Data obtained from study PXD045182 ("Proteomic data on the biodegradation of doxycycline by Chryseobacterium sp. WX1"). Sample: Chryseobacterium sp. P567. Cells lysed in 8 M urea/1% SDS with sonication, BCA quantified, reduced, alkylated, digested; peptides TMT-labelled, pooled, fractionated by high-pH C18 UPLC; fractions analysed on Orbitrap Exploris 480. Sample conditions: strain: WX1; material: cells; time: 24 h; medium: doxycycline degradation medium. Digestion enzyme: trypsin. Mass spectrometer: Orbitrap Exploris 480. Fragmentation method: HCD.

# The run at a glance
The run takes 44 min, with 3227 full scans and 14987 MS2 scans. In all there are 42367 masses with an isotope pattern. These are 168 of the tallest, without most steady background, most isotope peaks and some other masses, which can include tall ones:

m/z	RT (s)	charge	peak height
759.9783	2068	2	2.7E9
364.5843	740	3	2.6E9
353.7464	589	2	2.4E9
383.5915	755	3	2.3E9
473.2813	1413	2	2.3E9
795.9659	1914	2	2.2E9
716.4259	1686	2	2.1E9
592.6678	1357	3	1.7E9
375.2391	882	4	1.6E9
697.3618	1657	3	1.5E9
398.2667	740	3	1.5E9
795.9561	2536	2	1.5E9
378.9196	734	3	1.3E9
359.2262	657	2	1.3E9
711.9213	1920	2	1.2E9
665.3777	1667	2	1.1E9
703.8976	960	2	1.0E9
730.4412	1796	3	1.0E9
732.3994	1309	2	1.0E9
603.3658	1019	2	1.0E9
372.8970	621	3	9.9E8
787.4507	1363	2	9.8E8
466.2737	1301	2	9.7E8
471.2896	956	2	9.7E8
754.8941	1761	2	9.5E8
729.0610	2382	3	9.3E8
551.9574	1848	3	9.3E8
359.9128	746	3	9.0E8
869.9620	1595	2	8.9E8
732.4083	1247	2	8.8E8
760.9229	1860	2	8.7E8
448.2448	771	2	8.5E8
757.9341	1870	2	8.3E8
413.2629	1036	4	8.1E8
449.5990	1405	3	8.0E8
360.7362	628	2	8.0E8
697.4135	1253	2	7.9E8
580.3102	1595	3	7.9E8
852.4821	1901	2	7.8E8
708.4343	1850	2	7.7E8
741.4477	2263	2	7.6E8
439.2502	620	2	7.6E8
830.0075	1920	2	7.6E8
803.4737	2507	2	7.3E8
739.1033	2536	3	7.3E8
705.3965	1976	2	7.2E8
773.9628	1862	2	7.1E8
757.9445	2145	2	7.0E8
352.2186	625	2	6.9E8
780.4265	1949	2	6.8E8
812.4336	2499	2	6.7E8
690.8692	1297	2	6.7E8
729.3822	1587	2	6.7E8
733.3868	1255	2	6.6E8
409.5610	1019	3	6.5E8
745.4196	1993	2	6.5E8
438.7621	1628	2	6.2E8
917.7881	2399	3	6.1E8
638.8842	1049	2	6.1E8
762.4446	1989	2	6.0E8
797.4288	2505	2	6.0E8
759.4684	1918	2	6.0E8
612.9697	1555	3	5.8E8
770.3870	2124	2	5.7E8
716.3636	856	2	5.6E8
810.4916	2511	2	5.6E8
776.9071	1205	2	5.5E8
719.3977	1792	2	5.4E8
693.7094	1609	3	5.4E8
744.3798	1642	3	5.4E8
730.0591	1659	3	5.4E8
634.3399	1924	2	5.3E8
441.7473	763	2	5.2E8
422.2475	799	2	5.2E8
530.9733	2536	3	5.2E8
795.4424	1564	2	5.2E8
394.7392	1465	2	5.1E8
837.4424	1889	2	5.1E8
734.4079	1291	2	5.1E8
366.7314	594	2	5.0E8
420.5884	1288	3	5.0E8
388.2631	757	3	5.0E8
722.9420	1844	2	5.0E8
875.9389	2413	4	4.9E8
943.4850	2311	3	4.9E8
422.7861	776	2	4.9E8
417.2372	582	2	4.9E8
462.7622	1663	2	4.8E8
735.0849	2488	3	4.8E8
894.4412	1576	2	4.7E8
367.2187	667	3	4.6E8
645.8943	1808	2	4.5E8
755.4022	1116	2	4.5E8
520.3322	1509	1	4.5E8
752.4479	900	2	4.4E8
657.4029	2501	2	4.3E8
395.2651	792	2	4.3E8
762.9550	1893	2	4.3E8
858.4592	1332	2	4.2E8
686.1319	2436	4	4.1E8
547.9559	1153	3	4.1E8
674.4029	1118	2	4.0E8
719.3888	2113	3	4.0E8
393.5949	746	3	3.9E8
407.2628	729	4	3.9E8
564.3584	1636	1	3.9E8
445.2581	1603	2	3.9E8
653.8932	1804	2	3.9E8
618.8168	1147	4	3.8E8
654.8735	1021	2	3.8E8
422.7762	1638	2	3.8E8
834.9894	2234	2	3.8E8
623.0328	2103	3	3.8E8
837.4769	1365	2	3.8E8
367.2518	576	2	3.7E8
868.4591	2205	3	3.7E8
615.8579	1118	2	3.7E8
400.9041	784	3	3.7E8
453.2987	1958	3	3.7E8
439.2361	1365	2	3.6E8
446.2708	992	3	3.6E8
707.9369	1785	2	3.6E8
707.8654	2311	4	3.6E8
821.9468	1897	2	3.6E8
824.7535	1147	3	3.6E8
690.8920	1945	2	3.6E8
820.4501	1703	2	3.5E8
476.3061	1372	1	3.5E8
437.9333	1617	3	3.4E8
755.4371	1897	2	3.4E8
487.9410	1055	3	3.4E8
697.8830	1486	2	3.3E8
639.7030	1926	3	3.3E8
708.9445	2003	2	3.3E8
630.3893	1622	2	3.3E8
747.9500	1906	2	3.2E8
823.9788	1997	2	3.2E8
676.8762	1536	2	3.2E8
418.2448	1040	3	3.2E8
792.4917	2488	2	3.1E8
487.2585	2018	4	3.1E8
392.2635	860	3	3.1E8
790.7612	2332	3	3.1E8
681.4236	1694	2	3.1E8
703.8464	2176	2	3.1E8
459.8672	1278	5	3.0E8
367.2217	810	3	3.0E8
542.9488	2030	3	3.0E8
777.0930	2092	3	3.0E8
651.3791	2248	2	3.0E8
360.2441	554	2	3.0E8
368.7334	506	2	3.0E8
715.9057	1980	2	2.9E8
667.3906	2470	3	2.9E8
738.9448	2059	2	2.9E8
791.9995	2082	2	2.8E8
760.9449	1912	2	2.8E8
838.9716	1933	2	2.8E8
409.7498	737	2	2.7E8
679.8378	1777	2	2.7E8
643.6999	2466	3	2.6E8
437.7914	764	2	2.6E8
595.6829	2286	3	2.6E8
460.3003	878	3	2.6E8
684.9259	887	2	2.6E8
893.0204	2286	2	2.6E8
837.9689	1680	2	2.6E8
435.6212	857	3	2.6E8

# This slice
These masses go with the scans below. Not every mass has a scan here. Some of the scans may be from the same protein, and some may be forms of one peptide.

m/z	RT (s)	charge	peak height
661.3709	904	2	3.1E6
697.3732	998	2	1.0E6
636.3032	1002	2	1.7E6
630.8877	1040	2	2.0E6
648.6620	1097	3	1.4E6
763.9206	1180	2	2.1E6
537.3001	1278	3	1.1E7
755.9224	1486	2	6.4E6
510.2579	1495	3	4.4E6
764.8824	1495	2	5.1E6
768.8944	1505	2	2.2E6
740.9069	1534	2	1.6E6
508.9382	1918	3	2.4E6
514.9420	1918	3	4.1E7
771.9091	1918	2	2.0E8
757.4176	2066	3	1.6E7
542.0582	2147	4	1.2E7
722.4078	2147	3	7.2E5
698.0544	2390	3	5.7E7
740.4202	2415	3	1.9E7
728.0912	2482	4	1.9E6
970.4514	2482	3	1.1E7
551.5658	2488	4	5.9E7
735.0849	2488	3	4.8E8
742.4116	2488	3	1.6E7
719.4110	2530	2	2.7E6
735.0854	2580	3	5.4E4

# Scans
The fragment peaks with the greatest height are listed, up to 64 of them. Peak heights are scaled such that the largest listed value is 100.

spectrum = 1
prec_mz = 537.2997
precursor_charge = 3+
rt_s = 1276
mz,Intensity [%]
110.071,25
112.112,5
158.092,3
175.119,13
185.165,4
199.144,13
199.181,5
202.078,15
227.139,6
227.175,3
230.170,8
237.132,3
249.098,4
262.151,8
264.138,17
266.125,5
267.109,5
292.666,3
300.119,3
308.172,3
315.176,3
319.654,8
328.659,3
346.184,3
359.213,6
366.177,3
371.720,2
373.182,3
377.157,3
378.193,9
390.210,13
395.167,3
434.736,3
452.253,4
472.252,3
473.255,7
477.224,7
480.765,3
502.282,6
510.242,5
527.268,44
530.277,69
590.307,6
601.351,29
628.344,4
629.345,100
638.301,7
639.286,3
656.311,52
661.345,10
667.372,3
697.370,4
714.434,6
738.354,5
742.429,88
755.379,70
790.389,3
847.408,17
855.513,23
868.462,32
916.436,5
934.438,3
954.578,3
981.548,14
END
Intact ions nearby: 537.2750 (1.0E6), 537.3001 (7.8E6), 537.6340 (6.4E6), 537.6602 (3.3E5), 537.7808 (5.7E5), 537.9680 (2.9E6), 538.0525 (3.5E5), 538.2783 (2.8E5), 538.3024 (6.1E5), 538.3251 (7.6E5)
Peak identities: y1 +R at 175.119, y2 +S at 262.151, y3 +Q at 390.210, y4 +H at 527.268, y4 2+ at 264.138, y5 +E at 656.311, y5 2+ at 328.659, y6 +V at 755.379, y6 2+ at 378.193, y7 +I at 868.462, y7 2+ at 434.736, y8 +L at 981.548, b1 +[TMT6plex]-E at 359.213, b2 +N at 473.255, b3 +G at 530.277, b4 +V at 629.345, b5 +L at 742.429, b6 +I at 855.513, b7 +V at 954.578, y1-NH3 at 158.092, y3-NH3 at 373.182, y4-NH3 at 510.242, y5-H2O at 638.301, y5-NH3 at 639.286, y5-H2O 2+ at 319.654, y6-NH3 at 738.354, a3 at 502.282, a4 at 601.351, a5 at 714.434, LI-CO internal at 199.181, LI internal at 227.175, EH-H2O internal at 249.098, HQ internal at 266.125, EH internal at 267.109, VEH internal at 366.177, EHQ-H2O internal at 377.157, EHQ internal at 395.167, immonium H at 110.071, cleaved tag at 230.170
Candidate peptides:
* [TMT6plex]-ENGVLIVEHQSR 99%
From: Methyltransferase domain-containing protein (EU348_14045, A0A411DPD8, Chryseobacterium indologenes)

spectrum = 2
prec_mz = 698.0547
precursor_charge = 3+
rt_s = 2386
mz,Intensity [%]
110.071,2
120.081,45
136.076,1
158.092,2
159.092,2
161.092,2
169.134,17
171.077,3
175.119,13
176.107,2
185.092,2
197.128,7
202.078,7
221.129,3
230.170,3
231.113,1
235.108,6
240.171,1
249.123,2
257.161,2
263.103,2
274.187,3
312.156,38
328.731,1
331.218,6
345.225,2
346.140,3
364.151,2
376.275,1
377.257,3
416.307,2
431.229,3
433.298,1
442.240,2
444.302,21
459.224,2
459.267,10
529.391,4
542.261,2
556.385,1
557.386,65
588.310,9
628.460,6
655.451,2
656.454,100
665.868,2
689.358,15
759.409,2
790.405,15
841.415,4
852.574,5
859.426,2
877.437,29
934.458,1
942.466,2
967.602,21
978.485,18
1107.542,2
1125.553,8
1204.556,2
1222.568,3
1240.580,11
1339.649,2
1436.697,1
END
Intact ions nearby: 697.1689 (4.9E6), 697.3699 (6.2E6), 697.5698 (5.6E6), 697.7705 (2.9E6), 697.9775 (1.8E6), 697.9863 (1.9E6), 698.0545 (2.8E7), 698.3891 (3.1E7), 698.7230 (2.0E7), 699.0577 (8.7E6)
Peak identities: y1 +R at 175.119, y2 +V at 274.187, y3 +A at 345.225, y4 +N at 459.267, y5 +E at 588.310, y6 +T at 689.358, y7 +T at 790.405, y8 +S at 877.437, y9 +T at 978.485, y10 +F at 1125.553, y11 +D at 1240.580, y12 +V at 1339.649, y13 +P at 1436.697, b1 +[TMT6plex]-T at 331.218, b2 +I at 444.302, b3 +L at 557.386, b4 +V at 656.454, b6 +PV at 852.574, b7 +D at 967.602, y1-NH3 at 158.092, y2-NH3 at 257.161, y4-NH3 at 442.240, y8-H2O at 859.426, y10-H2O at 1107.542, y11-H2O at 1222.568, a2 at 416.307, a3 at 529.391, a4 at 628.460, VP-CO internal at 169.134, VP internal at 197.128, FT-CO internal at 221.129, FT-H2O internal at 231.113, DF-CO internal at 235.108, FT internal at 249.123, DF internal at 263.103, PVD internal at 312.156, DFT-H2O internal at 346.140, DFT internal at 364.151, PVDF internal at 459.224, immonium F at 120.081, cleaved tag at 230.170
Candidate peptides:
* [TMT6plex]-TILVPVDFTSTTENAVR 99%
From: Universal stress protein (EU348_01065, A0A411DHG4, Chryseobacterium indologenes)

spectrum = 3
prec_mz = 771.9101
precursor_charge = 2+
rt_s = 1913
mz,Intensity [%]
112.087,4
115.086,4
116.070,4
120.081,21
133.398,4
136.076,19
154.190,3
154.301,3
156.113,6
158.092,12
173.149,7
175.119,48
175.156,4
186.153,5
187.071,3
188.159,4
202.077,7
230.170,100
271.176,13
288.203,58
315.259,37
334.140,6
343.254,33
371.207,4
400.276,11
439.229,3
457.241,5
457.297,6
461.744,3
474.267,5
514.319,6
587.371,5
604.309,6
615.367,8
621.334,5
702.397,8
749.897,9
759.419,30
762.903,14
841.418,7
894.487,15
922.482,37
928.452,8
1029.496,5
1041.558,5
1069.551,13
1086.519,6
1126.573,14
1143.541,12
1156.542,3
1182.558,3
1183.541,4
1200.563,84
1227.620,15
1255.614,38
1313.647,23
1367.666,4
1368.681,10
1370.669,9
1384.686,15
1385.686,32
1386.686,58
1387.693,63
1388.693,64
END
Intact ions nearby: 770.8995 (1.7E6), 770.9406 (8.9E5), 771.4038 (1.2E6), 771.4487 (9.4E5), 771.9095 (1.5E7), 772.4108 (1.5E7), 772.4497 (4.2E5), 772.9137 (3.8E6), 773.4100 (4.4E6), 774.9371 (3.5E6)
Peak identities: y1 +R at 175.119, y2 +L at 288.203, y4 +GE at 474.267, y5 +F at 621.334, y7 +GY at 841.418, y8 +S at 928.452, y9 +T at 1029.496, y10 +G at 1086.519, y11 +G at 1143.541, y12 +G at 1200.563, b1 +[TMT6plex]-I at 343.254, b2 +G at 400.276, b3 +G at 457.297, b4 +G at 514.319, b5 +T at 615.367, b6 +S at 702.397, b7 +G at 759.419, b8 +Y at 922.482, b9 +F at 1069.551, b10 +G at 1126.573, b11 +E at 1255.614, y1-NH3 at 158.092, y2-NH3 at 271.176, y4-NH3 at 457.241, y5-NH3 at 604.309, y12-H2O at 1182.558, y12-NH3 at 1183.541, a1 at 315.259, a5 at 587.371, a8 at 894.487, a9 at 1041.558, a11 at 1227.620, p-H2O 2+ at 762.903, GE internal at 187.071, FGE internal at 334.140, immonium R-NH3 at 112.087, immonium F at 120.081, immonium Y at 136.076, cleaved tag at 230.170
Candidate peptides:
* [TMT6plex]-IGGGTSGYFGELR 99%
From: Ribonucleoside-diphosphate reductase subunit alpha (EU348_05175, A0A411DJS0, Chryseobacterium indologenes)

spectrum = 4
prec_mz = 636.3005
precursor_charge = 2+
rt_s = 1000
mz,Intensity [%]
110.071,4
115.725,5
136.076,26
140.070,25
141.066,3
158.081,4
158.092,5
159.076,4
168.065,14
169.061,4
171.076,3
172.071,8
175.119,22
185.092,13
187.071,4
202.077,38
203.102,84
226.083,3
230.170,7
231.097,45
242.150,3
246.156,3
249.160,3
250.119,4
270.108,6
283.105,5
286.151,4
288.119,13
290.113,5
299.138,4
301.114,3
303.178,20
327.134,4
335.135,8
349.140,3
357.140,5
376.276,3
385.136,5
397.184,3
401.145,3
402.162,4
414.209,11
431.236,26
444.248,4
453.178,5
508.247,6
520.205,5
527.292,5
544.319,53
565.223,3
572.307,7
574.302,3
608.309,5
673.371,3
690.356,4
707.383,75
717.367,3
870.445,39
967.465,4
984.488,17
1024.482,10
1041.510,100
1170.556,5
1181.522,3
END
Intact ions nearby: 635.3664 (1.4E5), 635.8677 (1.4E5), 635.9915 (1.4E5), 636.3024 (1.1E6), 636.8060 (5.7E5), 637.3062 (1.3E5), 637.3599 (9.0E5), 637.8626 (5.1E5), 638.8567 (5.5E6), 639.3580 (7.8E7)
Peak identities: y1 +R at 175.119, y2 +A at 246.156, y3 +G at 303.178, y4 +Q at 431.236, y5 +L at 544.319, y6 +Y at 707.383, y7 +Y at 870.445, y8 +N at 984.488, y9 +G at 1041.510, y10 +E at 1170.556, b2 +TE at 231.097, b3 +G at 288.119, b4 +N at 402.162, b5 +Y at 565.223, y1-NH3 at 158.092, y3-NH3 at 286.151, y4-NH3 at 414.209, y5-NH3 at 527.292, y6-NH3 at 690.356, y8-NH3 at 967.465, y9-NH3 at 1024.482, b3-H2O at 270.108, b4-NH3 at 385.136, a2 at 203.102, EG-CO internal at 159.076, EG-H2O internal at 169.061, GN internal at 172.071, EG internal at 187.071, LQ internal at 242.150, EGN-H2O internal at 283.105, YY-CO internal at 299.138, EGN internal at 301.114, YY internal at 327.134, GNY internal at 335.135, immonium Y at 136.076
Candidate peptides:
* TEGNYYLQGAR 90%
From: Ribonucleoside-diphosphate reductase subunit alpha (EU348_05175, A0A411DJS0, Chryseobacterium indologenes)

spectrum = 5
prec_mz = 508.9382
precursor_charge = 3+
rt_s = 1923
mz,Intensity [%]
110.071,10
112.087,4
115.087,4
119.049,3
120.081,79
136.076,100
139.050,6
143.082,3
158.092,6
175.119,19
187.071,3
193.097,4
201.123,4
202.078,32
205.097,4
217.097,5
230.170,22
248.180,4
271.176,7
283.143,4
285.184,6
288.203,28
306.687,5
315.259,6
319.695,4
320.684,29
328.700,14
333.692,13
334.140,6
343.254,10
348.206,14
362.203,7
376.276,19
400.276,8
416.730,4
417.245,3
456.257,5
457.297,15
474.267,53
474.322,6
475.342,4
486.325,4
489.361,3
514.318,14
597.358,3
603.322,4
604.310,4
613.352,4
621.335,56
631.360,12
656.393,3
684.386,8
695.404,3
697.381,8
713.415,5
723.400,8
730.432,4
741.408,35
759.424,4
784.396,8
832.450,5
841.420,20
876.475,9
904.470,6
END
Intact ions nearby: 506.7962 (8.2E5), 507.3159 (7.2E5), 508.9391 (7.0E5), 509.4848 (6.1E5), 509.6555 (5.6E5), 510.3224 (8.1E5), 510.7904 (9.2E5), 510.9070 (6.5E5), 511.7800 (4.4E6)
Relative to scan 3, the neutral mass is about 18.01 Da lighter. The peaks in common include scan 3's b2, b3, b4, y1, y2, y4, y5 and y7. Shifted by that mass: that scan's b5 to 597.358, b6 to 684.386, b7 to 741.408, b8 to 904.470.
Peak identities: y1 +R at 175.119, y2 +L at 288.203, y3 +E at 417.245, y4 +G at 474.267, y5 +F at 621.335, y6 +Y at 784.396, y7 +G at 841.420, b1 +[TMT6plex]-I at 343.254, b2 +G at 400.276, b3 +G at 457.297, b4 +G at 514.318, b5 +T[Dehydrated] at 597.358, b6 +S at 684.386, b7 +G at 741.408, b8 +Y at 904.470, y1-NH3 at 158.092, y2-NH3 at 271.176, y4-H2O at 456.257, y5-H2O at 603.322, y5-NH3 at 604.310, b7-H2O at 723.400, a1 at 315.259, a4 at 486.325, a6 at 656.393, a7 at 713.415, a8 at 876.475, GE internal at 187.071, FG internal at 205.097, FGE internal at 334.140, immonium R-NH3 at 112.087, immonium F at 120.081, immonium Y at 136.076, cleaved tag at 230.170
Candidate peptides:
* [TMT6plex]-IGGGT[Dehydrated]SGYFGELR 60%
* [TMT6plex]-IGGGTS[Dehydrated]GYFGELR 30%
From: Ribonucleoside-diphosphate reductase subunit alpha (EU348_05175, A0A411DJS0, Chryseobacterium indologenes)

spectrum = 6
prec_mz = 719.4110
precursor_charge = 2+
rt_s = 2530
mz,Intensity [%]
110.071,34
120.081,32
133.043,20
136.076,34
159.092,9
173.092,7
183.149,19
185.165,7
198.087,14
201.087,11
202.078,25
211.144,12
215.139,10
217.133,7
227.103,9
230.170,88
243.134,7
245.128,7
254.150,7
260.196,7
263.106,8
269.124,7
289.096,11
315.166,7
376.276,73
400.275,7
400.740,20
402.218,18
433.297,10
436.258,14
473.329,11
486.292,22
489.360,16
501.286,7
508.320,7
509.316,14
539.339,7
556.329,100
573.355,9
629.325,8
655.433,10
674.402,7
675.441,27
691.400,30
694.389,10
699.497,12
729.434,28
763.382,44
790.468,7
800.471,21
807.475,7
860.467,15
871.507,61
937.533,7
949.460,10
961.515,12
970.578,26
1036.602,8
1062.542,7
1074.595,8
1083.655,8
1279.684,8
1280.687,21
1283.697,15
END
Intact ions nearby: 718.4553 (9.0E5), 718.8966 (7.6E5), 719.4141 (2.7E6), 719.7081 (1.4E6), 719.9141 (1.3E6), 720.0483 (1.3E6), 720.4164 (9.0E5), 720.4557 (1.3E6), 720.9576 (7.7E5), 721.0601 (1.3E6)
Peak identities: y1 +K[TMT6plex] at 376.276, y2 +L at 489.360, y3 +W at 675.441, y4 +D at 790.468, y5 +F at 937.533, y6 +V at 1036.602, b2 +[TMT6plex]-GD at 402.218, b3 +V at 501.286, b5 +FD at 763.382, b6 +W at 949.460, b7 +L at 1062.542, immonium F at 120.081, immonium W at 159.092, cleaved tag at 230.170
Candidate peptides:
* [TMT6plex]-GDVFDWLK[TMT6plex] 99%
From: Methyltransferase domain-containing protein (EU348_14045, A0A411DPD8, Chryseobacterium indologenes)

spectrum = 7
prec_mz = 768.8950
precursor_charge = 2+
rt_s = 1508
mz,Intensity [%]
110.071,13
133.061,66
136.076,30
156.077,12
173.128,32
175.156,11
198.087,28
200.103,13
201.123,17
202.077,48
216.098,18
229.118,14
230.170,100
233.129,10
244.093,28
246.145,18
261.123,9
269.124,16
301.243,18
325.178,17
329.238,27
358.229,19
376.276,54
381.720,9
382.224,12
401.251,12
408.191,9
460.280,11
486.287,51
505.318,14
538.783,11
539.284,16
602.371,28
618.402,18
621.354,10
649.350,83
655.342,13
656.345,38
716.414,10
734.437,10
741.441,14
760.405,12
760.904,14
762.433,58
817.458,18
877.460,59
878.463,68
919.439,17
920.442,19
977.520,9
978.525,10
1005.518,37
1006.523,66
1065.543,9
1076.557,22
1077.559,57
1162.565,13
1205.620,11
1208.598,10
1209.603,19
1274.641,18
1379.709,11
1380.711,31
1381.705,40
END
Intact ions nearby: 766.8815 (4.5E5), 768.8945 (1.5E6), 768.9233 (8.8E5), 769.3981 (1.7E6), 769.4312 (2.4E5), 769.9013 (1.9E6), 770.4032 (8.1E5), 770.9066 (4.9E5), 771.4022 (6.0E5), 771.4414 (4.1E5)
Peak identities: y1 +N at 133.061, y2 +L at 246.145, b1 +[TMT6plex]-Q at 358.229, b2 +Q at 486.287, b3 +Y at 649.350, b4 +I at 762.433, b5 +D at 877.460, b6 +Q at 1005.518, b7 +A at 1076.557, y2-NH3 at 229.118, a3 at 621.354, a4 at 734.437, a6 at 977.520, immonium Y at 136.076, cleaved tag at 230.170, a6 isotope at 978.525
Candidate peptides:
* [TMT6plex]-QQYIDQAQSLN 99%
From: Ribonucleoside-diphosphate reductase subunit alpha (EU348_05175, A0A411DJS0, Chryseobacterium indologenes)

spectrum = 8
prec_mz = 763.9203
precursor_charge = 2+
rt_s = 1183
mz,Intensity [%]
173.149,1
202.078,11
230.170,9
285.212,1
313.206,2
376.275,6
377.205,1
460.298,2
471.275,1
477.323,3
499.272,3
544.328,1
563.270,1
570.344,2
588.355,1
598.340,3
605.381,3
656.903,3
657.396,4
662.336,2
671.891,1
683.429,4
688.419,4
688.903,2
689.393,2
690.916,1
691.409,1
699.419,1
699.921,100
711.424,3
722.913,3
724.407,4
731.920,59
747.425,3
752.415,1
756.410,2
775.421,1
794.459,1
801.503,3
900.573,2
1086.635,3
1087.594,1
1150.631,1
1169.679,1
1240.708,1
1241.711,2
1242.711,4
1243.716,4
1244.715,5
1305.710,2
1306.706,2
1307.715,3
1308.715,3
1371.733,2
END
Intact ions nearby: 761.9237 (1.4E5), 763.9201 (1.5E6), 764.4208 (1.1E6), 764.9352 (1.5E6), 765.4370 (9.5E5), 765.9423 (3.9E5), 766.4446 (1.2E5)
Peak identities: y1 +K[TMT6plex] at 376.275, y2 +T at 477.323, y3 +Q at 605.381, y4 +M[Oxidation] at 752.415, y8 at 1150.631, b1 +[TMT6plex]-M[Oxidation] at 377.205, b3 +GE at 563.270, b4 +V at 662.336, b5 +I at 775.421, y2-NH3 at 460.298, y3-NH3 at 588.355, y4-CH4SO at 688.419, y5-CH4SO at 801.503, y6-CH4SO at 900.573, y8-CH4SO at 1086.635, b3-CH4SO at 499.272, b4-CH4SO at 598.340, b5-CH4SO at 711.424, a5 at 747.425, p-CH4SO 2+ at 731.920, cleaved tag at 230.170
Candidate peptides:
* [TMT6plex]-M[Oxidation]GEVIM[Oxidation]QTK[TMT6plex] 90%
From: Ribonucleoside-diphosphate reductase subunit alpha (EU348_05175, A0A411DJS0, Chryseobacterium indologenes)

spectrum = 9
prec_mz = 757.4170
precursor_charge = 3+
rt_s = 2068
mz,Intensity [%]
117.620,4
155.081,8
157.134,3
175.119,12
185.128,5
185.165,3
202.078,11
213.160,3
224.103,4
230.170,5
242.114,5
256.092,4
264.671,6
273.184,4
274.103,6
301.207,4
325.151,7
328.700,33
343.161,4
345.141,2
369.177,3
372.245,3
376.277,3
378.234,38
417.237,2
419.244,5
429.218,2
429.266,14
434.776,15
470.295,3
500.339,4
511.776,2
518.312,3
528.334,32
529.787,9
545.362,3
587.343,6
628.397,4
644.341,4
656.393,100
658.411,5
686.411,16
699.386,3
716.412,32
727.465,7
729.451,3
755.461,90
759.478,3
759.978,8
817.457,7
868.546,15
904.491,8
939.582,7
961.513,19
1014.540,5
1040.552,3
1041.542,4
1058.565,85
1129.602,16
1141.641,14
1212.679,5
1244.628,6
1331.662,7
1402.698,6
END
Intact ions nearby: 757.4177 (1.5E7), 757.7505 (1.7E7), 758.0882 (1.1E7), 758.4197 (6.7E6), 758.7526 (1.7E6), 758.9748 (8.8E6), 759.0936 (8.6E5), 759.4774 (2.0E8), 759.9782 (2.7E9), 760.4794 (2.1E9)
Peak identities: y1 +R at 175.119, y3 +MI at 419.244, y4 +V at 518.312, y6 +PT at 716.412, y7 +T at 817.457, y8 +S at 904.491, y9 +G at 961.513, y10 +P at 1058.565, y10 2+ at 529.787, y11 +A at 1129.602, y12 +D at 1244.628, y13 +S at 1331.662, y14 +A at 1402.698, b1 +[TMT6plex]-A at 301.207, b2 +A at 372.245, b3 +G at 429.266, b4 +V at 528.334, b5 +Q at 656.393, b6 +V at 755.461, b7 +I at 868.546, b8 +A at 939.582, b10 +SD at 1141.641, b11 +A at 1212.679, y6-NH3 at 699.386, y10-H2O at 1040.552, y10-NH3 at 1041.542, a4 at 500.339, a5 at 628.397, a6 at 727.465, PG internal at 155.081, IA-CO internal at 157.134, IA internal at 185.128, VI-CO internal at 185.165, VI internal at 213.160, PGS-H2O internal at 224.103, PGS internal at 242.114, ASD-H2O internal at 256.092, ASD internal at 274.103, PGST internal at 343.161, ASDA internal at 345.141, PTVM internal at 429.218, cleaved tag at 230.170
Candidate peptides:
* [TMT6plex]-AAGVQVIASDAPGSTPTVMIR 99%
From: SusC/RagA family TonB-linked outer membrane protein (EU348_03050, A0A411DIJ2, Chryseobacterium indologenes)

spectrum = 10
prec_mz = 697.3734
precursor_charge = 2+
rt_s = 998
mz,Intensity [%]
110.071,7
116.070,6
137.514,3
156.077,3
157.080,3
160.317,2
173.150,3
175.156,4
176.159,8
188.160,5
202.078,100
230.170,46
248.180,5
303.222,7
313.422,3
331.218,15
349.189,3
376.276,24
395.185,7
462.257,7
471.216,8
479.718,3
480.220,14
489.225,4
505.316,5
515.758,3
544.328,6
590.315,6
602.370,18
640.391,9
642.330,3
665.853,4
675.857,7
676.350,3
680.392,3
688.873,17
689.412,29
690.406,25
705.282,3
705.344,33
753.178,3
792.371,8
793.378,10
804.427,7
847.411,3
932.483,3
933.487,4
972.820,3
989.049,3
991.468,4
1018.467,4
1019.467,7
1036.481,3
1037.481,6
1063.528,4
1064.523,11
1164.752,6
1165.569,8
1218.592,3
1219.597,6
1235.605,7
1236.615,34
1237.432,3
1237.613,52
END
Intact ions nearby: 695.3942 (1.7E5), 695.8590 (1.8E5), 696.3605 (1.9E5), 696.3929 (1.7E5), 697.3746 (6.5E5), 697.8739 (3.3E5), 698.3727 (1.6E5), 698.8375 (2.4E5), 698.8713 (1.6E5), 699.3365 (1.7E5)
Peak identities: y1 +K[TMT6plex] at 376.276, y2 +E at 505.316, y3 +P at 602.370, y5 +DS at 804.427, y6 +Q at 932.483, y7 +M at 1063.528, b1 +[TMT6plex]-T at 331.218, b2 +M at 462.257, b3 +Q at 590.315, b4 +D at 705.344, b5 +S at 792.371, b7 +PE at 1018.467, a1 at 303.222, cleaved tag at 230.170
Candidate peptides:
* [TMT6plex]-TMQDSPEK[TMT6plex] 99%
From: RagB/SusD family nutrient uptake outer membrane protein (EU348_04105, A0A411DJF0, Chryseobacterium indologenes)

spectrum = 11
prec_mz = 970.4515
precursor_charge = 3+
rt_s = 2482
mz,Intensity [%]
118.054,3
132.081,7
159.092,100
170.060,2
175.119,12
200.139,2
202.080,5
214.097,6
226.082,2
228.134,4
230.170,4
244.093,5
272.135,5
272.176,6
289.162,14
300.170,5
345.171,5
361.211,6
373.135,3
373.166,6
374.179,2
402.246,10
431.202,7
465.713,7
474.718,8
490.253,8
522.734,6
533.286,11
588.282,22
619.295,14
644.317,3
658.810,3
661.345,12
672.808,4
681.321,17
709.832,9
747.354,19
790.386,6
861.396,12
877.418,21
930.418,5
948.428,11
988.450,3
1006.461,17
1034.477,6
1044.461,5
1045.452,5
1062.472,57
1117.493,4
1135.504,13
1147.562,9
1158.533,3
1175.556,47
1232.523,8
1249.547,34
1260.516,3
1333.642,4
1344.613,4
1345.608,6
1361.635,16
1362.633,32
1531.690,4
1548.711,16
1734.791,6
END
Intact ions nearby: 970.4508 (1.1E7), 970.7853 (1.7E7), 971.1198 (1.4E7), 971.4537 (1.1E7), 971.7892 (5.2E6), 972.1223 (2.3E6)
Peak identities: y1 +R at 175.119, y2 +N at 289.162, y3 +L at 402.246, y4 +M at 533.286, y5 +Q at 661.345, y6 +E at 790.386, y7 +S at 877.418, y8 +E at 1006.461, y9 +E at 1135.504, y10 +N at 1249.547, y11 +L at 1362.633, y12 +W at 1548.711, y13 +W at 1734.791, b1 +[TMT6plex]-M at 361.211, b2 +E at 490.253, b3 +E at 619.295, b4 +Q at 747.354, b5 +N at 861.396, b6 +S at 948.428, b7 +N at 1062.472, b8 +I at 1175.556, b9 +W at 1361.635, y2-NH3 at 272.135, y5-NH3 at 644.317, y8-H2O at 988.450, y9-H2O at 1117.493, y10-NH3 at 1232.523, y11-NH3 at 1345.608, y11-H2O 2+ at 672.808, y12-NH3 at 1531.690, b6-H2O at 930.418, b7-H2O at 1044.461, b7-NH3 at 1045.452, b8-NH3 at 1158.533, b9-NH3 at 1344.613, a7 at 1034.477, a8 at 1147.562, a9 at 1333.642, NI-CO internal at 200.139, NE-H2O internal at 226.082, NI internal at 228.134, NE internal at 244.093, IW-CO internal at 272.176, IW internal at 300.170, WW-CO internal at 345.171, NEE internal at 373.135, WW internal at 373.166, immonium W at 159.092, cleaved tag at 230.170
Candidate peptides:
* [TMT6plex]-MEEQNSNIWWLNEESEQMLNR 99%
From: Ribonucleoside-diphosphate reductase subunit alpha (EU348_05175, A0A411DJS0, Chryseobacterium indologenes)

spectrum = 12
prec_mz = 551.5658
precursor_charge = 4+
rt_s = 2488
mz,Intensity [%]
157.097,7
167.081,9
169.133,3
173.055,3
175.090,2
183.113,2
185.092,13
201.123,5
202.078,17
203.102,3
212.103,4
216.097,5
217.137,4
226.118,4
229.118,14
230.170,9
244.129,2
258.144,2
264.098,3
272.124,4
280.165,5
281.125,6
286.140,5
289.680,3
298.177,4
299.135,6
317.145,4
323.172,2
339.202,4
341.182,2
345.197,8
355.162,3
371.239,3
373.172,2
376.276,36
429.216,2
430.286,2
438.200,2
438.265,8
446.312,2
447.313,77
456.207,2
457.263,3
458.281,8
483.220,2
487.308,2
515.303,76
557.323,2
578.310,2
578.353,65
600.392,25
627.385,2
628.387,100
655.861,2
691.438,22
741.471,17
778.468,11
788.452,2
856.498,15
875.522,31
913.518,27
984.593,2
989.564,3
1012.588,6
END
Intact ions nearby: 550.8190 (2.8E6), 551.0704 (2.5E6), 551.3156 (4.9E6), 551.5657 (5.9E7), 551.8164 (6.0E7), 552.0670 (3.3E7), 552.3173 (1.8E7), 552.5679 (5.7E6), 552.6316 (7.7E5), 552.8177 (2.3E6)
Peak identities: y1 +K[TMT6plex] at 376.276, y2 +A at 447.313, y3 +M at 578.353, y3 2+ at 289.680, y4 +L at 691.438, y5 +S at 778.468, y6 +P at 875.522, y6 2+ at 438.265, y7 +N at 989.564, b1 +[TMT6plex]-D at 345.197, b2 +L at 458.281, b3 +G at 515.303, b4 +I at 628.387, b5 +L at 741.471, b6 +D at 856.498, b7 +G at 913.518, b8 +V at 1012.588, a2 at 430.286, a3 at 487.308, a4 at 600.392, a8 at 984.593, GV internal at 157.097, PS-H2O internal at 167.081, DG internal at 173.055, VT-H2O internal at 183.113, PS internal at 185.092, VT internal at 201.123, TT internal at 203.102, NP internal at 212.103, TN internal at 216.097, LD internal at 229.118, GVT internal at 258.144, DGV internal at 272.124, PSL-H2O internal at 280.165, NPS-H2O internal at 281.125, LDG internal at 286.140, PSL internal at 298.177, NPS internal at 299.135, TTN internal at 317.145, DGVT internal at 373.172, PSLM internal at 429.216, cleaved tag at 230.170
Candidate peptides:
* [TMT6plex]-DLGILDGVTTNPSLMAK[TMT6plex] 99%
From: Probable transaldolase (fsa, A0A411DQB0, Chryseobacterium indologenes)

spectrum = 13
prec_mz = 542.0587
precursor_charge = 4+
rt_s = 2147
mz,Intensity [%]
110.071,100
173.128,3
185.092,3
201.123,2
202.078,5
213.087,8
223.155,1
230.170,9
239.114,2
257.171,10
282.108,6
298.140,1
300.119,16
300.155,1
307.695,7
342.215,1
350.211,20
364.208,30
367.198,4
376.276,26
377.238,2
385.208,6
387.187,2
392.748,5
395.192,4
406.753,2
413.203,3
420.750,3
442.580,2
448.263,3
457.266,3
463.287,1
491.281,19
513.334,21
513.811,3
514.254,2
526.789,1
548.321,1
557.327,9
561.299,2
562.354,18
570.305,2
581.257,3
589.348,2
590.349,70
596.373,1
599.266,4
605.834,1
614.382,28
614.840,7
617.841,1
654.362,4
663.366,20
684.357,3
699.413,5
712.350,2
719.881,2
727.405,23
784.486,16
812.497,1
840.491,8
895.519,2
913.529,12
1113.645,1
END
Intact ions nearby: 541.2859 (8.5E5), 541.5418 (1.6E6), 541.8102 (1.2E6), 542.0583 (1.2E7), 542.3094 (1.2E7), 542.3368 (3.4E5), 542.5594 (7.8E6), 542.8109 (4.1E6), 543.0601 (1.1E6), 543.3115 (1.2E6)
Peak identities: y1 +K[TMT6plex] at 376.276, y2 +H at 513.334, y2 2+ at 257.171, y3 +T at 614.382, y3 2+ at 307.695, y5 +GI at 784.486, y5 2+ at 392.748, y6 +E at 913.529, y6 2+ at 457.266, y7 2+ +I at 513.811, y8 +S at 1113.645, y8 2+ at 557.327, y9 2+ +D at 614.840, y10 2+ +P at 663.366, y10 3+ at 442.580, b1 +[TMT6plex]-F at 377.238, b2 +N at 491.281, b3 +V at 590.349, b4 +H at 727.405, b4 2+ at 364.208, b5 +I at 840.491, b5 2+ at 420.750, b7 2+ +PD at 526.789, b8 2+ +S at 570.305, b11 2+ +IEG at 719.881, y3-H2O at 596.373, y6-H2O at 895.519, y6-H2O 2+ at 448.263, y8-H2O 2+ at 548.321, y9-H2O 2+ at 605.834, y10-H2O 2+ at 654.362, b8-H2O 2+ at 561.299, b9-H2O 2+ at 617.841, a2 at 463.287, a3 at 562.354, a4 at 699.413, a5 at 812.497, SI-CO internal at 173.128, PD-CO internal at 185.092, SI internal at 201.123, PD internal at 213.087, TH internal at 239.114, PDS-H2O internal at 282.108, PDS internal at 300.119, IEG internal at 300.155, SIEG internal at 387.187, IPDS internal at 413.203, PDSIEG internal at 599.266, immonium H at 110.071, cleaved tag at 230.170
Candidate peptides:
* [TMT6plex]-FNVHIPDSIEGITHK[TMT6plex] 99%
From: Ribonucleoside-diphosphate reductase subunit alpha (EU348_05175, A0A411DJS0, Chryseobacterium indologenes)

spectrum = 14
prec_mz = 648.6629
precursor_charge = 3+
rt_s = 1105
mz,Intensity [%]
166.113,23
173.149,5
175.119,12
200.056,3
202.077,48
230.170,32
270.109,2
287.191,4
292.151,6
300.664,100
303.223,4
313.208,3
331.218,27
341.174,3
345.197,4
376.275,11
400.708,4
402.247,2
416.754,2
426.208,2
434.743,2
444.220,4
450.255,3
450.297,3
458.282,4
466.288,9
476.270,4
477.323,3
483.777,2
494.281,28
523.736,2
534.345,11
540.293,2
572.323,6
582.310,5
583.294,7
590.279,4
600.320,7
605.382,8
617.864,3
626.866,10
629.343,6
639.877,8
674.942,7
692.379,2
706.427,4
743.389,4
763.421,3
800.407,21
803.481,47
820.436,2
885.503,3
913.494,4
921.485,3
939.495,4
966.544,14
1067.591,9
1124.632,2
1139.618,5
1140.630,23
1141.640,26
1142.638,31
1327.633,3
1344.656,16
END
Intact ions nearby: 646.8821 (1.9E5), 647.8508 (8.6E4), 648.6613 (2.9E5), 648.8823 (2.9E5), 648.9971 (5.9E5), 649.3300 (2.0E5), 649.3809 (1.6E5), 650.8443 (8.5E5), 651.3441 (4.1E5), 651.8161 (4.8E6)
Peak identities: y1 +R at 175.119, y2 +R at 331.218, y2 2+ at 166.113, y5 +PGD at 600.320, y5 2+ at 300.664, b1 +[TMT6plex]-D at 345.197, b2 +L at 458.282, b3 +N at 572.323, b4 +G at 629.343, b5 +N at 743.389, b6 +G at 800.407, b7 +I at 913.494, b12 at 1344.656, y2-H2O at 313.208, y5-H2O at 582.310, y5-NH3 at 583.294, y5-NH3 2+ at 292.151, b12-NH3 at 1327.633, a7 at 885.503, DPG internal at 270.109, PGDR internal at 426.208, cleaved tag at 230.170
Candidate peptides:
* [TMT6plex]-DLNGNGITGSADPGDRR 99%
From: SusC/RagA family TonB-linked outer membrane protein (EU348_03050, A0A411DIJ2, Chryseobacterium indologenes)

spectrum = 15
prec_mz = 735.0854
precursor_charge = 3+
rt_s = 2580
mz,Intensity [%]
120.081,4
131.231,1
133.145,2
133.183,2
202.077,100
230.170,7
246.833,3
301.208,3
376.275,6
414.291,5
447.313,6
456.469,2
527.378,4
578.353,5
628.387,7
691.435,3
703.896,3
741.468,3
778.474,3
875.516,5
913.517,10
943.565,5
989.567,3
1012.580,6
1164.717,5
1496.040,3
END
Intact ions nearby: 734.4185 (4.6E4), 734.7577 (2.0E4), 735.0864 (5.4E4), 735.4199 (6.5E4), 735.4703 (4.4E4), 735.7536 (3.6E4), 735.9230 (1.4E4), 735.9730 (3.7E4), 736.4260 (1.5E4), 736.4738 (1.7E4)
Same neutral mass as scan 12, at another charge, but 2 min later. Shared peaks include that scan's b8, y1, y2, y3, y4, y5, y6 and y7.
Peak identities: y1 +K[TMT6plex] at 376.275, y2 +A at 447.313, y3 +M at 578.353, y4 +L at 691.435, y5 +S at 778.474, y6 +P at 875.516, y7 +N at 989.567, b4 at 628.387, b5 +L at 741.468, b7 +DG at 913.517, b8 +V at 1012.580, cleaved tag at 230.170
Candidate peptides:
* [TMT6plex]-DLGILDGVTTNPSLMAK[TMT6plex] 99%
From: Probable transaldolase (fsa, A0A411DQB0, Chryseobacterium indologenes)

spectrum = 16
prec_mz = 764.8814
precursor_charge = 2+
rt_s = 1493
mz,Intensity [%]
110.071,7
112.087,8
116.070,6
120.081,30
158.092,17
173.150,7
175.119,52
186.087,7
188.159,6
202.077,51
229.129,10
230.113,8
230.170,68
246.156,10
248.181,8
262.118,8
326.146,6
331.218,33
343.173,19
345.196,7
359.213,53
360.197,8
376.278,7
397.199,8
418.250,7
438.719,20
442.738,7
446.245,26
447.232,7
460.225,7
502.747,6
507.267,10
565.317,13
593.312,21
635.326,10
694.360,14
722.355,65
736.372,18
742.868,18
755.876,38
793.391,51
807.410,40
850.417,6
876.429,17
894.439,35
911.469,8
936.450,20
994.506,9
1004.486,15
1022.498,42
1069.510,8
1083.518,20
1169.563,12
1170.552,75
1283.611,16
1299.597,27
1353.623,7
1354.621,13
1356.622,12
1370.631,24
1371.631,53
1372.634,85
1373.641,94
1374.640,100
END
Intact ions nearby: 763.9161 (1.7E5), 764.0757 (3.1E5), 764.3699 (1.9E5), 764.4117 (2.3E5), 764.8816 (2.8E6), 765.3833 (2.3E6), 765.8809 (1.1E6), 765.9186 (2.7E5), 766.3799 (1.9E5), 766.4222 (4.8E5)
Peak identities: y1 +R at 175.119, y2 +A at 246.156, y3 +N at 360.197, y4 +F at 507.267, y5 +Q at 635.326, y6 +T at 736.372, y7 +A at 807.410, y8 +E at 936.450, y9 +F at 1083.518, y10 +S at 1170.552, b1 +[TMT6plex]-E at 359.213, b2 +S at 446.245, b3 +F at 593.312, b4 +E at 722.355, b5 +A at 793.391, b6 +T at 894.439, b7 +Q at 1022.498, b8 +F at 1169.563, b9 +N at 1283.611, y1-NH3 at 158.092, y2-NH3 at 229.129, y3-NH3 at 343.173, b6-H2O at 876.429, b7-H2O at 1004.486, a1 at 331.218, a2 at 418.250, a3 at 565.317, a4 at 694.360, a7 at 994.506, p-H2O 2+ at 755.876, NA internal at 186.087, TQ internal at 230.113, FN internal at 262.118, immonium R-NH3 at 112.087, immonium F at 120.081, cleaved tag at 230.170
Candidate peptides:
* [TMT6plex]-ESFEATQFNAR 99%
From: Ribonucleoside-diphosphate reductase subunit alpha (EU348_05175, A0A411DJS0, Chryseobacterium indologenes)

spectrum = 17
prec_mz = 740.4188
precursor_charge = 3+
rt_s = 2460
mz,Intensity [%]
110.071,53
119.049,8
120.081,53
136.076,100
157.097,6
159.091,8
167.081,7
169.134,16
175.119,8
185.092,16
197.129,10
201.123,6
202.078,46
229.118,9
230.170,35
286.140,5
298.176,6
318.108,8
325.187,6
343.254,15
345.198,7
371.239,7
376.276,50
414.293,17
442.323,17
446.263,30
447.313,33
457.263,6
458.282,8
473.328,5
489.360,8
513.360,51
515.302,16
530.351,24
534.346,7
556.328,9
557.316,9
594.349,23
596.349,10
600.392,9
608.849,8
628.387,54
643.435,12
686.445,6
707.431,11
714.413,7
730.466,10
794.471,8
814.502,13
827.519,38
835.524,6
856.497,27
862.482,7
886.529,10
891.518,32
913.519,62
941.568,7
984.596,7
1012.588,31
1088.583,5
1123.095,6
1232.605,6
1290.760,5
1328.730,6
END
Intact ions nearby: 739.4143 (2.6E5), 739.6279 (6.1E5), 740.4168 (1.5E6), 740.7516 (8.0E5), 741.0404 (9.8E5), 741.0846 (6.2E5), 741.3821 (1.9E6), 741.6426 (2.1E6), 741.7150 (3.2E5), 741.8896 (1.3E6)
Compared with scan 15, this peptide measures about 16.00 Da heavier. Recurring here: that scan's b4, b7, b8, y1 and y2. Moved by the same mass: that scan's y3 to 594.349, y4 to 707.431, y5 to 794.471, y6 to 891.518.
Peak identities: y1 +K[TMT6plex] at 376.276, y2 +A at 447.313, y3 +M[Oxidation] at 594.349, y4 +L at 707.431, y5 +S at 794.471, y6 +P at 891.518, y6 2+ at 446.263, b1 +[TMT6plex]-D at 345.198, b2 +L at 458.282, b3 +G at 515.302, b4 +I at 628.387, b6 +LD at 856.497, b7 +G at 913.519, b8 +V at 1012.588, b11 +TTN at 1328.730, y3-CH4SO at 530.351, y4-CH4SO at 643.435, y5-CH4SO at 730.466, y6-CH4SO at 827.519, y7-CH4SO at 941.568, a4 at 600.392, a8 at 984.596, LDG internal at 286.140, PSL internal at 298.176, cleaved tag at 230.170
Candidate peptides:
* [TMT6plex]-DLGILDGVTTNPSLM[Oxidation]AK[TMT6plex] 99%
From: Probable transaldolase (fsa, A0A411DQB0, Chryseobacterium indologenes)

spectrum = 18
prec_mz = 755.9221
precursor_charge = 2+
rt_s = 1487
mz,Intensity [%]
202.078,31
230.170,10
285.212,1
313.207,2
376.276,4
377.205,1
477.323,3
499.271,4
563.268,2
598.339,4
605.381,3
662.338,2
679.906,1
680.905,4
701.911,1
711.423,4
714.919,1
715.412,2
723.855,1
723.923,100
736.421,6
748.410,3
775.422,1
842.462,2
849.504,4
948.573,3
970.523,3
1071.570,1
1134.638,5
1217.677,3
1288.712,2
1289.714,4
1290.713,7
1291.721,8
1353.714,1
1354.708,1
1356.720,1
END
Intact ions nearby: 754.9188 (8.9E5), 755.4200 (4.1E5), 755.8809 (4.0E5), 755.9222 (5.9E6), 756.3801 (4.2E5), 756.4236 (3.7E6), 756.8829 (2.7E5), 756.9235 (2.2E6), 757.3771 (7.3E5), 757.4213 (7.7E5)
Against scan 8, this peptide measures about 16.00 Da lighter. Recurring here: scan 8's b1, b3, b4, b5, y1, y2 and y3. Moved by the same mass: that scan's y4 to 736.421, y8 to 1134.638.
Peak identities: y1 +K[TMT6plex] at 376.276, y2 +T at 477.323, y3 +Q at 605.381, y4 +M at 736.421, y5 +I at 849.504, y6 +V at 948.573, y8 +GE at 1134.638, b1 +[TMT6plex]-M[Oxidation] at 377.205, b3 +GE at 563.268, b4 +V at 662.338, b5 +I at 775.422, b3-CH4SO at 499.271, b4-CH4SO at 598.339, b5-CH4SO at 711.423, b6-CH4SO at 842.462, b7-CH4SO at 970.523, b8-CH4SO at 1071.570, p-CH4SO 2+ at 723.923, cleaved tag at 230.170
Candidate peptides:
* [TMT6plex]-M[Oxidation]GEVIMQTK[TMT6plex] 90%
From: Ribonucleoside-diphosphate reductase subunit alpha (EU348_05175, A0A411DJS0, Chryseobacterium indologenes)

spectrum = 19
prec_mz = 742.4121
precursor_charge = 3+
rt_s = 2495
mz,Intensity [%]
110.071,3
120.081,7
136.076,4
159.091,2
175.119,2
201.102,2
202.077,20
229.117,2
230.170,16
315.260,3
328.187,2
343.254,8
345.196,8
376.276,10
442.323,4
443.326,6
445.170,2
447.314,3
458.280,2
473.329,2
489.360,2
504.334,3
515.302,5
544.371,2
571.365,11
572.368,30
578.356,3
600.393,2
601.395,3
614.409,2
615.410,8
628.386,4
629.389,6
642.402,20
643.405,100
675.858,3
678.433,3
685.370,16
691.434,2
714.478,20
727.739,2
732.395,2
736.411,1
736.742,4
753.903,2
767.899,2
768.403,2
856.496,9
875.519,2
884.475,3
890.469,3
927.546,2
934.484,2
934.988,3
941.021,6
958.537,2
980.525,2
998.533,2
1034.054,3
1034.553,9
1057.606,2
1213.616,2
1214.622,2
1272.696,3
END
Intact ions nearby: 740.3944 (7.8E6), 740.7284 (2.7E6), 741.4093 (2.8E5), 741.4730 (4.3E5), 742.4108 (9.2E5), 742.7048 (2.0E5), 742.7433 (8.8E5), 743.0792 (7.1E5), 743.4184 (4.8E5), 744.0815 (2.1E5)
Peak identities: no ion series assigned
Candidate peptides: not identified

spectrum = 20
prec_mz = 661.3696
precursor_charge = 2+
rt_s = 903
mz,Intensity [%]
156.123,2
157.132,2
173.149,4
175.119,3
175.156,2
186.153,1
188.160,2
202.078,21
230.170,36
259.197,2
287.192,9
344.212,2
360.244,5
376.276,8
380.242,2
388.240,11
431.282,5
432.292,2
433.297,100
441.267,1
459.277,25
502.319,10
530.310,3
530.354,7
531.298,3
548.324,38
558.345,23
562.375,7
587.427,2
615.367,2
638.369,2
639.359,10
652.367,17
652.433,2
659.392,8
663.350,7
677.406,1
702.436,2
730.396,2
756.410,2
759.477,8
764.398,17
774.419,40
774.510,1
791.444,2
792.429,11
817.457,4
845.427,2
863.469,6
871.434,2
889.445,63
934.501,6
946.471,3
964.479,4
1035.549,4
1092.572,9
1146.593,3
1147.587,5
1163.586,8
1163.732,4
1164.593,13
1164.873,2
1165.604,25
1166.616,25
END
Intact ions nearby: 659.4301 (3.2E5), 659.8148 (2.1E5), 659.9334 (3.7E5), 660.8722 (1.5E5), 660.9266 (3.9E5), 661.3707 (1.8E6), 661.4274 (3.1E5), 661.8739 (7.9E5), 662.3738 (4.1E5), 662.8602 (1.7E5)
Peak identities: y1 +K[TMT6plex] at 376.276, y2 +G at 433.297, y3 +N[Deamidated] at 548.324, y4 +D at 663.350, y5 +T at 764.398, y6 +V at 863.469, y7 +A at 934.501, y8 +T at 1035.549, b1 +[TMT6plex]-G at 287.192, b2 +T at 388.240, b3 +A at 459.277, b4 +V at 558.345, b5 +T at 659.392, b6 +D at 774.419, b7 +N[Deamidated] at 889.445, b8 +G at 946.471, y3-H2O at 530.310, y3-NH3 at 531.298, b3-H2O at 441.267, b6-H2O at 756.410, b7-H2O at 871.434, a1 at 259.197, a2 at 360.244, a3 at 431.282, a4 at 530.354, p-H2O 2+ at 652.367, cleaved tag at 230.170
Candidate peptides:
* [TMT6plex]-GTAVTDN[Deamidated]GK[TMT6plex] 99%
From: Ribonucleoside-diphosphate reductase subunit alpha (EU348_05175, A0A411DJS0, Chryseobacterium indologenes)

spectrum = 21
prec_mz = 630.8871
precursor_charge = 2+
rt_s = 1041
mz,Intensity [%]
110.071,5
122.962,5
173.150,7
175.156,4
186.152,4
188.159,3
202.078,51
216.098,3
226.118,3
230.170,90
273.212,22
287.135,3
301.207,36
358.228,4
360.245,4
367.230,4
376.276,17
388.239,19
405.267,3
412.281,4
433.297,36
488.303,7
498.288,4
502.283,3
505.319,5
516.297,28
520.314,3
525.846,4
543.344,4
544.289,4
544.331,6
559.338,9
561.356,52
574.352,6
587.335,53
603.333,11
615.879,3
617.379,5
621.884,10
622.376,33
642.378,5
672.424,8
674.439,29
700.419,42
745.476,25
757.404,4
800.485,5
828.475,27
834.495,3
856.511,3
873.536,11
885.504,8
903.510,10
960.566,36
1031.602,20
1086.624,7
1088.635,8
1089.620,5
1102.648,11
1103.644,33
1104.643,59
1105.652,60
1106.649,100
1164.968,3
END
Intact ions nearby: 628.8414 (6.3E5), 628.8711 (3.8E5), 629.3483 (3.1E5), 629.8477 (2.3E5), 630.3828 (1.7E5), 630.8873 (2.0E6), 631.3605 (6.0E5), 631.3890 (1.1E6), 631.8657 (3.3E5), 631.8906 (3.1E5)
Peak identities: y1 +K[TMT6plex] at 376.276, y2 +G at 433.297, y3 +Q at 561.356, y4 +I at 674.439, y5 +A at 745.476, y6 +Q at 873.536, y7 +S at 960.566, b1 +[TMT6plex]-A at 301.207, b2 +S at 388.239, b3 +Q at 516.297, b4 +A at 587.335, b5 +I at 700.419, b6 +Q at 828.475, b7 +G at 885.504, y3-H2O at 543.344, y3-NH3 at 544.331, y6-NH3 at 856.511, b3-H2O at 498.288, a1 at 273.212, a2 at 360.245, a3 at 488.303, a4 at 559.338, a5 at 672.424, a6 at 800.485, p-H2O 2+ at 621.884, p-NH3 2+ at 622.376, SQ internal at 216.098, SQA internal at 287.135, cleaved tag at 230.170
Candidate peptides:
* [TMT6plex]-ASQAIQGK[TMT6plex] 99%
From: SusC/RagA family TonB-linked outer membrane protein (EU348_03050, A0A411DIJ2, Chryseobacterium indologenes)

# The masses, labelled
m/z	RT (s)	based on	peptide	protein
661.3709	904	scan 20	[TMT6plex]-GTAVTDN[Deamidated]GK[TMT6plex]	Ribonucleoside-diphosphate reductase subunit alpha (A0A411DJS0)
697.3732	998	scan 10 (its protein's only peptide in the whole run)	[TMT6plex]-TMQDSPEK[TMT6plex]	RagB/SusD family nutrient uptake outer membrane protein (A0A411DJF0) (rests on one peptide)
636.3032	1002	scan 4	TEGNYYLQGAR	Ribonucleoside-diphosphate reductase subunit alpha (A0A411DJS0)
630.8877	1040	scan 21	[TMT6plex]-ASQAIQGK[TMT6plex]	SusC/RagA family TonB-linked outer membrane protein (A0A411DIJ2)
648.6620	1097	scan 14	[TMT6plex]-DLNGNGITGSADPGDRR	SusC/RagA family TonB-linked outer membrane protein (A0A411DIJ2)
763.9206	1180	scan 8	[TMT6plex]-M[Oxidation]GEVIM[Oxidation]QTK[TMT6plex]	Ribonucleoside-diphosphate reductase subunit alpha (A0A411DJS0)
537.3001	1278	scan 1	[TMT6plex]-ENGVLIVEHQSR	Methyltransferase domain-containing protein (A0A411DPD8)
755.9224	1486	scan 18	[TMT6plex]-M[Oxidation]GEVIMQTK[TMT6plex]	Ribonucleoside-diphosphate reductase subunit alpha (A0A411DJS0)
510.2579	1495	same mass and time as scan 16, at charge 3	[TMT6plex]-ESFEATQFNAR	Ribonucleoside-diphosphate reductase subunit alpha (A0A411DJS0)
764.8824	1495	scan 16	[TMT6plex]-ESFEATQFNAR	Ribonucleoside-diphosphate reductase subunit alpha (A0A411DJS0)
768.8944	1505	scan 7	[TMT6plex]-QQYIDQAQSLN	Ribonucleoside-diphosphate reductase subunit alpha (A0A411DJS0)
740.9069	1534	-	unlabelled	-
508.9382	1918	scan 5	[TMT6plex]-IGGGT[Dehydrated]SGYFGELR (site uncertain)	Ribonucleoside-diphosphate reductase subunit alpha (A0A411DJS0)
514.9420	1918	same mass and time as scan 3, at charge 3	[TMT6plex]-IGGGTSGYFGELR	Ribonucleoside-diphosphate reductase subunit alpha (A0A411DJS0)
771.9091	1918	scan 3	[TMT6plex]-IGGGTSGYFGELR	Ribonucleoside-diphosphate reductase subunit alpha (A0A411DJS0)
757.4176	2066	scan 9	[TMT6plex]-AAGVQVIASDAPGSTPTVMIR	SusC/RagA family TonB-linked outer membrane protein (A0A411DIJ2)
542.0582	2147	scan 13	[TMT6plex]-FNVHIPDSIEGITHK[TMT6plex]	Ribonucleoside-diphosphate reductase subunit alpha (A0A411DJS0)
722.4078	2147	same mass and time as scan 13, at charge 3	[TMT6plex]-FNVHIPDSIEGITHK[TMT6plex]	Ribonucleoside-diphosphate reductase subunit alpha (A0A411DJS0)
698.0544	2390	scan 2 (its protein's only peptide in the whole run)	[TMT6plex]-TILVPVDFTSTTENAVR	Universal stress protein (A0A411DHG4) (rests on one peptide)
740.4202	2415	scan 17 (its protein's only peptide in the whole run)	[TMT6plex]-DLGILDGVTTNPSLM[Oxidation]AK[TMT6plex]	fsa (rests on one peptide)
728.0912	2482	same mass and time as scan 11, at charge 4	[TMT6plex]-MEEQNSNIWWLNEESEQMLNR	Ribonucleoside-diphosphate reductase subunit alpha (A0A411DJS0)
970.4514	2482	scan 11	[TMT6plex]-MEEQNSNIWWLNEESEQMLNR	Ribonucleoside-diphosphate reductase subunit alpha (A0A411DJS0)
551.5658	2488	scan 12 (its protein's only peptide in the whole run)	[TMT6plex]-DLGILDGVTTNPSLMAK[TMT6plex]	fsa (rests on one peptide)
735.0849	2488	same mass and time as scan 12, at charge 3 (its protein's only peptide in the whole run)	[TMT6plex]-DLGILDGVTTNPSLMAK[TMT6plex]	fsa (rests on one peptide)
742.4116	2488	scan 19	unlabelled	-
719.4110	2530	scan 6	[TMT6plex]-GDVFDWLK[TMT6plex]	Methyltransferase domain-containing protein (A0A411DPD8)
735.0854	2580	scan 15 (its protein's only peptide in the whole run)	[TMT6plex]-DLGILDGVTTNPSLMAK[TMT6plex]	fsa (rests on one peptide)

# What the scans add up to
- Scans 1 and 6: 2 peptides of Methyltransferase domain-containing protein (EU348_14045, A0A411DPD8, Chryseobacterium indologenes). These scans cover residues 101-108 and 147-158 of its 190 residues.
- Scans 3, 4, 5, 7, 8, 11, 13, 16, 18 and 20: 8 peptides of Ribonucleoside-diphosphate reductase subunit alpha (EU348_05175, A0A411DJS0, Chryseobacterium indologenes). These scans cover residues 1-21, 84-120, 123-131, 305-315, 343-353 and 491-501 of its 552 residues.
- Scans 9, 14 and 21: 3 peptides of SusC/RagA family TonB-linked outer membrane protein (EU348_03050, A0A411DIJ2, Chryseobacterium indologenes). These scans cover residues 71-99 and 762-778 of its 949 residues.